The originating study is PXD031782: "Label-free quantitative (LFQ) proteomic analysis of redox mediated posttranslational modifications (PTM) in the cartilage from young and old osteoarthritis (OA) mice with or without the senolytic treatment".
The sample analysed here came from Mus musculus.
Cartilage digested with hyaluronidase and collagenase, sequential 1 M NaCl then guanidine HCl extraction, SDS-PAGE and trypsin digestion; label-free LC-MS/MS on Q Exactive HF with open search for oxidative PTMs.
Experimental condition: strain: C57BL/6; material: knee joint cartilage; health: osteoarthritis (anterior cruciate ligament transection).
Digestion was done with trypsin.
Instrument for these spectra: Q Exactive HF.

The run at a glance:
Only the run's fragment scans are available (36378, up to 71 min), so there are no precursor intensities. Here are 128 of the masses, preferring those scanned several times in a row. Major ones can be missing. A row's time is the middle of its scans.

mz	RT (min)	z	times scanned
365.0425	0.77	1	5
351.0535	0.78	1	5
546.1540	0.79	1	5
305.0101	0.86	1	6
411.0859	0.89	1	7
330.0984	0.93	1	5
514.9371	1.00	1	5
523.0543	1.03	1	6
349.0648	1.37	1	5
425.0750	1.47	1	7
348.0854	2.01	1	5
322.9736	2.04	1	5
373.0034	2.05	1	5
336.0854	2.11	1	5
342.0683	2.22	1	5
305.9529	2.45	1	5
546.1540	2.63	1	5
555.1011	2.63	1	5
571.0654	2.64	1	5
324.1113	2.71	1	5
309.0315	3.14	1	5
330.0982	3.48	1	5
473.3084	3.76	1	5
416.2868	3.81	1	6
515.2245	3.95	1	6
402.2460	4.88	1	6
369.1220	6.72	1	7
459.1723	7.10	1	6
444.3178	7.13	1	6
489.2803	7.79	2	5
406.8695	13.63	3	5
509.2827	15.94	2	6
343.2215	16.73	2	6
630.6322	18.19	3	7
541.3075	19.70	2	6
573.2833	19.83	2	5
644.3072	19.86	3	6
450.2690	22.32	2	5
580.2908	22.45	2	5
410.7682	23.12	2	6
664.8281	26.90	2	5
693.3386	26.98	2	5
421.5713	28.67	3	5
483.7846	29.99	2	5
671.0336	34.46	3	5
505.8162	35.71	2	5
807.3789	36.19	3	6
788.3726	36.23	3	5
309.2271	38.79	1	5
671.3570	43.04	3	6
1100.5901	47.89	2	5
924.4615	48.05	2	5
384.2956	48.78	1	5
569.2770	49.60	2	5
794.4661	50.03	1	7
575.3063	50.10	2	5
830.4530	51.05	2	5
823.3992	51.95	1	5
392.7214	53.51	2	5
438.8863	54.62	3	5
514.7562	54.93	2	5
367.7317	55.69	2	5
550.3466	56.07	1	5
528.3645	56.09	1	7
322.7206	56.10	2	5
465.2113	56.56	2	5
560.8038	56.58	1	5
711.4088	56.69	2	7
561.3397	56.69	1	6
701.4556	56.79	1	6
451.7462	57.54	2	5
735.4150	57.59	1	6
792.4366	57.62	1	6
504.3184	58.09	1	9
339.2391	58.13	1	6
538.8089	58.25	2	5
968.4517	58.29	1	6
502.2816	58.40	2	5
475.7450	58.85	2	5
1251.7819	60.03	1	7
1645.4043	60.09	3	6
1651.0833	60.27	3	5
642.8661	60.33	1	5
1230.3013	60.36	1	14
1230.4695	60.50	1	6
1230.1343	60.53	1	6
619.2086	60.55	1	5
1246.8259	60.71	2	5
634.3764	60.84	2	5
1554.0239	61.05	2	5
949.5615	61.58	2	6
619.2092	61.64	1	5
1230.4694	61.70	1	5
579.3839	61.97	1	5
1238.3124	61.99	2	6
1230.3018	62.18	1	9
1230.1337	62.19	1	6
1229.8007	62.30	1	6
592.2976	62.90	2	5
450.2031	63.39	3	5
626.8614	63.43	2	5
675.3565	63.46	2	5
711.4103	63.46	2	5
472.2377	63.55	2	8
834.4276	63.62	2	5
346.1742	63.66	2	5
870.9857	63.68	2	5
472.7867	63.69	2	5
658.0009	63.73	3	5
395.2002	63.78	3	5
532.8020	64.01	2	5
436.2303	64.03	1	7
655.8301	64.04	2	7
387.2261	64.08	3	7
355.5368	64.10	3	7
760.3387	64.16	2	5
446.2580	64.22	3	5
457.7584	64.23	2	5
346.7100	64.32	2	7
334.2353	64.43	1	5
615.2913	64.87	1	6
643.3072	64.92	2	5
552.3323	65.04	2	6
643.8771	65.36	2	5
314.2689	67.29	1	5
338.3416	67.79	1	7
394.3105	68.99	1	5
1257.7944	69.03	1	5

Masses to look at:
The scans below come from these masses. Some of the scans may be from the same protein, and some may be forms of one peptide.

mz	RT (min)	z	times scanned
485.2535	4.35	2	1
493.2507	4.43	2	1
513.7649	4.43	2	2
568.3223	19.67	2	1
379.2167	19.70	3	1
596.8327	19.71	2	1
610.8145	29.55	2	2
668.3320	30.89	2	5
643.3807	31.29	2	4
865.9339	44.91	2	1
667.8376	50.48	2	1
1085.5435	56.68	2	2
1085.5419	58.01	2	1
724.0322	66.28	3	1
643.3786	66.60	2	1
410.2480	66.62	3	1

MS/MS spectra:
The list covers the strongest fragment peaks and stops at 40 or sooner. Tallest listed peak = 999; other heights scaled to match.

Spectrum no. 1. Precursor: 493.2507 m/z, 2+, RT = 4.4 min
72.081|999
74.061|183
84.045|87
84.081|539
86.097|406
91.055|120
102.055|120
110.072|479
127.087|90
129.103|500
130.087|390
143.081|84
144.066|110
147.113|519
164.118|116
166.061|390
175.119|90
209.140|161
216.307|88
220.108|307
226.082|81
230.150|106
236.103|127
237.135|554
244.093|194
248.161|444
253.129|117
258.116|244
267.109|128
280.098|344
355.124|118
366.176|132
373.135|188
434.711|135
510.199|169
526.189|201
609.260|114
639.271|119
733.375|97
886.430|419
Assignments: no assignments
Rank 1: no peptide assigned

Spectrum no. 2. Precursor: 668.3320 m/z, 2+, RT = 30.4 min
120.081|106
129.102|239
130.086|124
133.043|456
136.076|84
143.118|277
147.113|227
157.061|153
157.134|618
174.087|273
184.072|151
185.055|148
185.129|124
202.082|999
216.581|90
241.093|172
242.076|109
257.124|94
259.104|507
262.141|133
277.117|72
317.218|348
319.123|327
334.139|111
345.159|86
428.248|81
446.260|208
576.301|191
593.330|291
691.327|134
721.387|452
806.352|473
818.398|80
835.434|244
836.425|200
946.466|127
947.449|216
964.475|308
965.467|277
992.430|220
Assignments: y1+ +K (147.113), y3+ +GL (317.218), y4+ +Q(+0.98) (446.260), y5+ +F (593.330), y7+ +GA (721.387), y8+ +N (835.434), y9+ +E (964.475), b2+ +NS (202.082), b3+ +G (259.104), y1-H2O+ (129.102), y1-NH3+ (130.086), y4-H2O+ (428.248), y5-NH3+ (576.301), y8-NH3+ (818.398), y9-H2O+ (946.466), y9-NH3+ (947.449), b2-H2O+ (184.072), b2-NH3+ (185.055), b3-H2O+ (241.093), b3-NH3+ (242.076), a2+ (174.087), int(FQ(+0.98)) (277.117), int(FQ(+0.98)G) (334.139), Imm-F (120.081)
Rank 1: NSGIENGAFQ(+0.98)GLK 0.99
From: Decorin (Dcn, P28654)

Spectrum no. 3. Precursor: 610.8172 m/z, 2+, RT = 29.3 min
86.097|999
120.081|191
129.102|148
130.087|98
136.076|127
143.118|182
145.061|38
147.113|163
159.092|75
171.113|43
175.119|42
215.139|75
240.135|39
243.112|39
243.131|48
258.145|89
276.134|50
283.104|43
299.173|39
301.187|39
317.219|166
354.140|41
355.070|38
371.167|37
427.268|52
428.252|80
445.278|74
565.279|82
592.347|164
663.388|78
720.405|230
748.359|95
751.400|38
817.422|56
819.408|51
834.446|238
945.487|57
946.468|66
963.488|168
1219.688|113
Relative to scan 2, this peptide measures about 115.03 Da lighter. The peaks in common include that scan's y1+ and y3+. Moved by the same mass: that scan's y8+ to 720.405 (y7+ here).
Assignments: y1+ +K (147.113), y3+ +GL (317.219), y4+ +Q (445.278), y5+ +F (592.347), y6+ +A (663.388), y7+ +G (720.405), y8+ +N (834.446), y9+ +E (963.488), b2+ +SG (145.061), b3+ +I (258.145), y1-H2O+ (129.102), y1-NH3+ (130.087), y4-H2O+ (427.268), y4-NH3+ (428.252), y8-NH3+ (817.422), y9-H2O+ (945.487), y9-NH3+ (946.468), b3-H2O+ (240.135), int(GI-CO) (143.118), int(GI) (171.113), int(FQ) (276.134), int(QGL) (299.173), Imm-L/I (86.097), Imm-F (120.081)
Rank 1: SGIENGAFQGLK 0.99
From: Decorin (Dcn, P28654)

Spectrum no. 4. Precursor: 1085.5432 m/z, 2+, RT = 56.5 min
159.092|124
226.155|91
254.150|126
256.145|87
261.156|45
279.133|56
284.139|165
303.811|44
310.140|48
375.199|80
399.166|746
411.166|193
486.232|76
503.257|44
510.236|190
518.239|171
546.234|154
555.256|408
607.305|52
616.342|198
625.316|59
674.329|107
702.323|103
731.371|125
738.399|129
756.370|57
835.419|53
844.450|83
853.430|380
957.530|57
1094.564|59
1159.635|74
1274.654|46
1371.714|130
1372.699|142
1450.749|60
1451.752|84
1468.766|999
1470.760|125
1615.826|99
Assignments: y2+ +NK (261.156), y3+ +N (375.199), y4+ +Q (503.257), y5+ +L (616.342), y6+ +D (731.371), y7+ +L (844.450), y8+ +L (957.530), y10+ +TT (1159.635), y11+ +D (1274.654), y12+ +P (1371.714), y13+ +P (1468.766), y14+ +F (1615.826), b2+ +(+57.02)-VP (254.150), b4+ +WD (555.256), b5+ +F (702.323), y4-NH3+ (486.232), y13-H2O+ (1450.749), y13-NH3+ (1451.752), a2+ (226.155), a5+ (674.329), int(PW-CO) (256.145), int(PW) (284.139), int(PPD) (310.140), int(PWD) (399.166), int(PWDF) (546.234), int(PPDTTL) (625.316), Imm-W (159.092)
Rank 1: (+57.02)-VPWDFPPDTTLLDLQNNK 0.70; alternatively another sequence or form 0.30
From: Decorin (Dcn, P28654), if the peptide is right

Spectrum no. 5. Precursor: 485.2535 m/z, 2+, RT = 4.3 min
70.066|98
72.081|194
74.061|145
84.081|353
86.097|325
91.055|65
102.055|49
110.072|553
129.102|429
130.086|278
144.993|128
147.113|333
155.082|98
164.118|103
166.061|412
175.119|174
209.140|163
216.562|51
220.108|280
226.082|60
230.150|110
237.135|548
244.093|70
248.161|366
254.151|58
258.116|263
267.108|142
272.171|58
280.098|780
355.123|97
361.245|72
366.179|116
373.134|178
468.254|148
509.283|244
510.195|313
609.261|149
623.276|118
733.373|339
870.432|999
Assignments: y1+ +K (147.113), y2+ +T (248.161), y3+ +I (361.245), y6+ +ENE (733.373), y7+ +H (870.432), b2+ +VH (237.135), b3+ +E (366.179), b5+ +NE (609.261), y1-H2O+ (129.102), y1-NH3+ (130.086), y2-H2O+ (230.150), a2+ (209.140), int(EN-H2O) (226.082), int(EN) (244.093), int(HE) (267.108), int(ENE-H2O) (355.123), int(ENE) (373.134), int(HENE) (510.195), Imm-V (72.081), Imm-T (74.061), Imm-K-NH3 (84.081), Imm-L/I (86.097), Imm-E (102.055), Imm-H (110.072)
Rank 1: VHENEITK 0.99
From: Decorin (Dcn, P28654)

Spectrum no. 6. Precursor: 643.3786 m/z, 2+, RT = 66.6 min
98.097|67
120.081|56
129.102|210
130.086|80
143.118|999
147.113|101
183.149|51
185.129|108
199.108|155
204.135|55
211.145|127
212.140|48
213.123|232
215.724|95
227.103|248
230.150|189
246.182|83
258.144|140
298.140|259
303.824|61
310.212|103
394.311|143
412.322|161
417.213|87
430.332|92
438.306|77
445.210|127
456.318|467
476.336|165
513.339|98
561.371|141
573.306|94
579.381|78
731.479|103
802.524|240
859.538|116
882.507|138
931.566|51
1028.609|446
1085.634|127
Assignments: no assignments
Rank 1: no reliable match

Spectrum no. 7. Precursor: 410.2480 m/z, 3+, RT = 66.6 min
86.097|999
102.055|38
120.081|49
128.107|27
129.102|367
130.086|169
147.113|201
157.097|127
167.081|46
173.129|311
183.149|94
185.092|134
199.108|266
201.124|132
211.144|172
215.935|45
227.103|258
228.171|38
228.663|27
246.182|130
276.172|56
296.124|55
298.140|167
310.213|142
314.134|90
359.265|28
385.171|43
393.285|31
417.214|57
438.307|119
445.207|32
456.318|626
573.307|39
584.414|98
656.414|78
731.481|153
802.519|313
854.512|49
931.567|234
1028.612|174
Assignments: y1+ +K (147.113), y2+ +V (246.182), y3+ +L (359.265), y4+ +P (456.318), y4++ (228.663), y5+ +K (584.414), y6+ +F (731.481), y7+ +A (802.519), y8+ +E (931.567), y9+ +P (1028.612), b2+ +IS (201.124), y1-H2O+ (129.102), y1-NH3+ (130.086), y2-H2O+ (228.171), y4-H2O+ (438.307), a2+ (173.129), int(SP-CO) (157.097), int(SP-H2O) (167.081), int(PL-CO) (183.149), int(SP) (185.092), int(PE-CO) (199.108), int(PL) (211.144), int(PE) (227.103), int(FK) (276.172), int(SPE-H2O) (296.124), int(PEA) (298.140), int(PLV) (310.213), int(SPE) (314.134), int(SPEA) (385.171), int(PEAF) (445.207), int(PEAFK) (573.307), Imm-L/I (86.097), Imm-E (102.055), Imm-F (120.081)
Rank 1: ISPEAFKPLVK 0.99
From: Decorin (Dcn, P28654)

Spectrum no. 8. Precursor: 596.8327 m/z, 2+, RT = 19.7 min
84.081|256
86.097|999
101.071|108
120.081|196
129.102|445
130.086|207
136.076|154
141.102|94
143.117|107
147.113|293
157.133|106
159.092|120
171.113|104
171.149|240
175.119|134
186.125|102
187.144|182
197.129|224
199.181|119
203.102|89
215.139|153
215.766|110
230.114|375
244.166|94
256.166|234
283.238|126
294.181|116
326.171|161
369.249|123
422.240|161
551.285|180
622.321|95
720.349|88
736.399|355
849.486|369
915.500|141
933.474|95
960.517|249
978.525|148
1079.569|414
Assignments: y1+ +K (147.113), y2+ +F (294.181), y4+ +GA (422.240), y5+ +E (551.285), y6+ +K(+57.02) (736.399), y7+ +I (849.486), y8+ +E (978.525), y9+ +T (1079.569), b2+ +IT (215.139), y1-H2O+ (129.102), y1-NH3+ (130.086), y8-H2O+ (960.517), b2-H2O+ (197.129), b3-H2O+ (326.171), a2+ (187.144), Imm-K-NH3 (84.081), Imm-L/I (86.097), Imm-F (120.081)
Rank 1: ITEIK(+57.02)EGAFK 0.50; alternatively ITEIKE(+57.02)GAFK 0.25; alternatively another sequence or form 0.25
Too few site-determining ions to place the modification firmly.
From: Decorin (Dcn, P28654), if the peptide is right

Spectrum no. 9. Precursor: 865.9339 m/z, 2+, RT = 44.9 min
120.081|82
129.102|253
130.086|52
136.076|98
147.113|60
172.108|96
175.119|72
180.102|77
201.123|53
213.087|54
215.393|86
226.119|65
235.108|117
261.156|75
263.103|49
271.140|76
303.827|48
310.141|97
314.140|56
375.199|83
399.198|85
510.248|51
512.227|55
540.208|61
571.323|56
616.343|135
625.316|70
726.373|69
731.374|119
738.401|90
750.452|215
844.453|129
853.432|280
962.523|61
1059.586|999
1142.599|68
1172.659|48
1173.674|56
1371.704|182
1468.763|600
Assignments: y1+ +K (147.113), y2+ +N (261.156), y3+ +N (375.199), y5+ +LQ (616.343), y6+ +D (731.374), y7+ +L (844.453), y12+ (1371.704), y13+ +P (1468.763), b2+ +DF (263.103), y1-H2O+ (129.102), y1-NH3+ (130.086), y10-NH3+ (1142.599), y13-NH3++ (726.373), a2+ (235.108), int(PPD) (310.141), int(PPDTTL) (625.316), Imm-F (120.081)
Rank 1: DFPPDTTLLDLQNNK 0.99
From: Decorin (Dcn, P28654)

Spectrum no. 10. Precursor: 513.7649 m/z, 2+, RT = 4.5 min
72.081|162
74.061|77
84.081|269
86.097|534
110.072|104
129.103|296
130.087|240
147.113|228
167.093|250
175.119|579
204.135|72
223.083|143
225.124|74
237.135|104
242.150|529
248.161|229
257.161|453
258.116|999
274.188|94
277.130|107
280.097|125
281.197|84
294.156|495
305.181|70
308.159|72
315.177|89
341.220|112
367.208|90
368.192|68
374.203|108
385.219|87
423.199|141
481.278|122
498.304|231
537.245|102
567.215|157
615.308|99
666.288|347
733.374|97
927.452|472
Compared with scan 5, this peptide measures about 57.02 Da heavier. Shared peaks include scan 5's y1+, y2+ and y6+. Shifted by that mass: that scan's b2+ to 294.156, b3+ to 423.199, b5+ to 666.288, y7+ to 927.452.
Assignments: y1+ +K (147.113), y2+ +T (248.161), y6+ (733.374), y7+ +H(+57.02) (927.452), b2+ +VH(+57.02) (294.156), b3+ +E (423.199), b4+ +N (537.245), b5+ +E (666.288), y1-H2O+ (129.103), y1-NH3+ (130.087), y4-NH3++ (237.135), int(H(+57.02)ENE) (567.215), Imm-V (72.081), Imm-T (74.061), Imm-K-NH3 (84.081), Imm-L/I (86.097), Imm-H (110.072)
Rank 1: VH(+57.02)ENEITK 0.65; alternatively (+57.02)-VHENEITK 0.10; alternatively another sequence or form 0.25
Too few site-determining ions to place the modification firmly.
From: Decorin (Dcn, P28654), if the peptide is right

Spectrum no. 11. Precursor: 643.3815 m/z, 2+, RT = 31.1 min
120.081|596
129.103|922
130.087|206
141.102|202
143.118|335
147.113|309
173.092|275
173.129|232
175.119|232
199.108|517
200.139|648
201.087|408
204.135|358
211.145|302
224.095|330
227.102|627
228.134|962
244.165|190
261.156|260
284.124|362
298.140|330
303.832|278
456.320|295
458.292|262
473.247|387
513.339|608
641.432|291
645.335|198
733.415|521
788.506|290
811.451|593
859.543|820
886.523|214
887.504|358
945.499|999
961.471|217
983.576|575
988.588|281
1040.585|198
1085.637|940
Compared with scan 7, this peptide measures about 57.03 Da heavier. Recurring here: scan 7's y1+ and y4+. Moved by the same mass: that scan's y5+ to 641.432, y6+ to 788.506, y7+ to 859.543, y8+ to 988.588, y9+ to 1085.637.
Assignments: y1+ +K (147.113), y4+ +PLV (456.320), y5+ +K(+57.02) (641.432), y6+ +F (788.506), y7+ +A (859.543), y8+ +E (988.588), y9+ +P (1085.637), b6+ (645.335), b9+ +K(+57.02)PL (1040.585), y1-H2O+ (129.103), y1-NH3+ (130.087), a2+ (173.129), int(PEA) (298.140), Imm-F (120.081)
Rank 1: ISPEAFK(+57.02)PLVK 0.70; alternatively another sequence or form 0.30
From: Decorin (Dcn, P28654), if the peptide is right

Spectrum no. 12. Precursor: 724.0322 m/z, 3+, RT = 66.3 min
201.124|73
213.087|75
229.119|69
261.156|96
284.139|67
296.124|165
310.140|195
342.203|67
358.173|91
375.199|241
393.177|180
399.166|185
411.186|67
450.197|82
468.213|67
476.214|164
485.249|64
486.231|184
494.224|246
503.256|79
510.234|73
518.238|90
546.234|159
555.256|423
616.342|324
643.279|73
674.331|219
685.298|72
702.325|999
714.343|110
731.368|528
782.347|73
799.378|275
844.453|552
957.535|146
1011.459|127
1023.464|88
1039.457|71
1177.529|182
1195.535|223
Against scan 9, the neutral mass is about 439.22 Da heavier. The peaks in common include that scan's y2+, y3+, y5+, y6+ and y7+. Moved by the same mass: that scan's b2+ to 702.325 (b5+ here).
Assignments: y2+ +NK (261.156), y3+ +N (375.199), y4+ +Q (503.256), y5+ +L (616.342), y6+ +D (731.368), y7+ +L (844.453), y8+ +L (957.535), b4+ (555.256), b5+ +F (702.325), b6+ +P (799.378), b8+ +PD (1011.459), y3-NH3+ (358.173), y4-H2O+ (485.249), y4-NH3+ (486.231), y6-NH3+ (714.343), b10-H2O+ (1195.535), a5+ (674.331), int(LD-CO) (201.124), int(PD) (213.087), int(LD) (229.119), int(PW) (284.139), int(PPD) (310.140), int(LLD) (342.203), int(PWD) (399.166), int(PPDT) (411.186), int(PWDF) (546.234)
Rank 1: (+57.02)-VPWDFPPDTTLLDLQNNK 0.75; alternatively another sequence or form 0.25
From: Decorin (Dcn, P28654), if the peptide is right

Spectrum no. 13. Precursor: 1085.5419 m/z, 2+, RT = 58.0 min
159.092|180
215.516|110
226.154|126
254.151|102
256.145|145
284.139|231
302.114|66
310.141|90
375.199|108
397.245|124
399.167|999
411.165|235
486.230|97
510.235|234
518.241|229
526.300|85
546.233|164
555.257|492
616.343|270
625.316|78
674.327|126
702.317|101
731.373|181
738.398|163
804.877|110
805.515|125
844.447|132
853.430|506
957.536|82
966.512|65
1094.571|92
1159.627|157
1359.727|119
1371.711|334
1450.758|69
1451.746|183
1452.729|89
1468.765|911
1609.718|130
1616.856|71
Relative to scan 9, this peptide measures about 439.22 Da heavier. Recurring here: scan 9's y3+, y5+, y6+, y7+, y12+ and y13+. Moved by the same mass: scan 9's b2+ to 702.317 (b5+ here).
Assignments: y3+ +NNK (375.199), y5+ +LQ (616.343), y6+ +D (731.373), y7+ +L (844.447), y8+ +L (957.536), y10+ +TT (1159.627), y12+ +PD (1371.711), y13+ +P (1468.765), b2+ +(+57.02)-VP (254.151), b4+ +WD (555.257), b5+ +F (702.317), y4-NH3+ (486.230), y13-H2O+ (1450.758), y13-NH3+ (1451.746), a2+ (226.154), a5+ (674.327), int(PW-CO) (256.145), int(PW) (284.139), int(WD) (302.114), int(PPD) (310.141), int(PWD) (399.167), int(PWDF) (546.233), int(PPDTTL) (625.316), Imm-W (159.092)
Rank 1: (+57.02)-VPWDFPPDTTLLDLQNNK 0.70; alternatively another sequence or form 0.30
From: Decorin (Dcn, P28654), if the peptide is right

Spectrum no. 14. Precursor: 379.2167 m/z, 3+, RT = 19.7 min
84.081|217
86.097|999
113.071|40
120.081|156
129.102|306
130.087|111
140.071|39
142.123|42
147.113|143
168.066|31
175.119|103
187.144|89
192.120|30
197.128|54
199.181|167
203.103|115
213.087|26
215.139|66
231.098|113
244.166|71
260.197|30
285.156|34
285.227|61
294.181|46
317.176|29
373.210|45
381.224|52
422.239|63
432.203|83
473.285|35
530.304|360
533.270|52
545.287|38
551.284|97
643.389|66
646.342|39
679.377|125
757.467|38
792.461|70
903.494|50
Assignments: y1+ +K (147.113), y2+ +F (294.181), y4+ +GA (422.239), y5+ +E (551.284), y6+ +K (679.377), y7+ +I (792.461), b2+ +IT (215.139), y1-H2O+ (129.102), y1-NH3+ (130.087), y5-H2O+ (533.270), y8-H2O+ (903.494), b2-H2O+ (197.128), a2+ (187.144), p-H2O+++ (373.210), int(TE-CO) (203.103), int(TE-H2O) (213.087), int(TE) (231.098), Imm-K-NH3 (84.081), Imm-L/I (86.097), Imm-F (120.081)
Rank 1: ITEIKEGAFK 0.99
From: Decorin (Dcn, P28654)

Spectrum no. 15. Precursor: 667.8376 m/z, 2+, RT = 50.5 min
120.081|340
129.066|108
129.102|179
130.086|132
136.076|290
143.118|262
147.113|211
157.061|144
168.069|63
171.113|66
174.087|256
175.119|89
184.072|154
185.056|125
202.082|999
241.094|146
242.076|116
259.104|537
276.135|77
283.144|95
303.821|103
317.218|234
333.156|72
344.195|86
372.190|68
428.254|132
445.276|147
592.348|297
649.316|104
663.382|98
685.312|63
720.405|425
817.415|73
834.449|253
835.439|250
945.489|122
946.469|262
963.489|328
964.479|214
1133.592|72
Compared with scan 2, the neutral mass is about 0.99 Da lighter. Shared peaks include that scan's b2+, b3+, y1+ and y3+. Moved by the same mass: that scan's y4+ to 445.276, y5+ to 592.348, y7+ to 720.405, y8+ to 834.449, y9+ to 963.489.
Assignments: y1+ +K (147.113), y3+ +GL (317.218), y4+ +Q (445.276), y5+ +F (592.348), y6+ +A (663.382), y7+ +G (720.405), y8+ +N (834.449), y9+ +E (963.489), y11+ +GI (1133.592), b2+ +NS (202.082), b3+ +G (259.104), b4+ +I (372.190), y1-H2O+ (129.102), y1-NH3+ (130.086), y4-NH3+ (428.254), y8-NH3+ (817.415), y9-NH3+ (946.469), b2-H2O+ (184.072), b2-NH3+ (185.056), b3-H2O+ (241.094), b3-NH3+ (242.076), a2+ (174.087), a4+ (344.195), int(GA) (129.066), int(GI-CO) (143.118), int(GI) (171.113), int(FQ) (276.135), int(FQG) (333.156), Imm-F (120.081)
Rank 1: NSGIENGAFQGLK 0.99
From: Decorin (Dcn, P28654)

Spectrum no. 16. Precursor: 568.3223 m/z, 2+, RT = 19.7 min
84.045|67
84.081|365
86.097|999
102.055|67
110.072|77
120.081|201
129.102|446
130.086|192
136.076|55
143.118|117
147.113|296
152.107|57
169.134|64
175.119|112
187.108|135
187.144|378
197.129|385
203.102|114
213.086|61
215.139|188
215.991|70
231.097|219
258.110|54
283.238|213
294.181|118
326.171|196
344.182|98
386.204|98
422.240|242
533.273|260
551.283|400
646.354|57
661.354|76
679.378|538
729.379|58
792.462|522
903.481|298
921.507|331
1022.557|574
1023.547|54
The same neutral mass as scan 14, in a different charge state and at about the same time. The peaks in common include scan 14's b2+, y1+, y2+, y4+, y5+, y6+ and y7+.
Assignments: y1+ +K (147.113), y2+ +F (294.181), y4+ +GA (422.240), y5+ +E (551.283), y6+ +K (679.378), y7+ +I (792.462), y8+ +E (921.507), y9+ +T (1022.557), b2+ +IT (215.139), b3+ +E (344.182), y1-H2O+ (129.102), y1-NH3+ (130.086), y5-H2O+ (533.273), b2-H2O+ (197.129), b3-H2O+ (326.171), a2+ (187.144), int(TE-CO) (203.102), int(TE-H2O) (213.086), int(TE) (231.097), int(EGA) (258.110), int(KEGA) (386.204), Imm-E-H2O (84.045), Imm-K-NH3 (84.081), Imm-L/I (86.097), Imm-E (102.055), Imm-F (120.081)
Rank 1: ITEIKEGAFK 0.99
From: Decorin (Dcn, P28654)

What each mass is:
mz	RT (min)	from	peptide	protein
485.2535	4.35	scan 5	VHENEITK	Dcn
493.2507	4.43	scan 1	unknown	-
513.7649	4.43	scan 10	VH(+57.02)ENEITK (uncertain)	Dcn, if the peptide is right
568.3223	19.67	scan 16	ITEIKEGAFK	Dcn
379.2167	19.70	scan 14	ITEIKEGAFK	Dcn
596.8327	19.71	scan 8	ITEIK(+57.02)EGAFK (uncertain)	Dcn, if the peptide is right
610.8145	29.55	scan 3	SGIENGAFQGLK	Dcn
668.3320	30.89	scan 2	NSGIENGAFQ(+0.98)GLK	Dcn
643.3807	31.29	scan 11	ISPEAFK(+57.02)PLVK (uncertain)	Dcn, if the peptide is right
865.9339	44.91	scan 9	DFPPDTTLLDLQNNK	Dcn
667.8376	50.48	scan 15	NSGIENGAFQGLK	Dcn
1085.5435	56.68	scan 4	(+57.02)-VPWDFPPDTTLLDLQNNK (uncertain)	Dcn, if the peptide is right
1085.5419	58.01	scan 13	(+57.02)-VPWDFPPDTTLLDLQNNK (uncertain)	Dcn, if the peptide is right
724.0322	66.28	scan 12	(+57.02)-VPWDFPPDTTLLDLQNNK (uncertain)	Dcn, if the peptide is right
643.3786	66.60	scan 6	unknown	-
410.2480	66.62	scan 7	ISPEAFKPLVK	Dcn

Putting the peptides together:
- Scans 2, 3, 5, 7, 9, 14, 15 and 16: 6 peptides of Decorin (Dcn, P28654). These scans cover residues 73-97, 115-125, 152-159 and 183-195 of its 354 residues. Scans 4, 8, 10, 11, 12 and 13 may belong here too.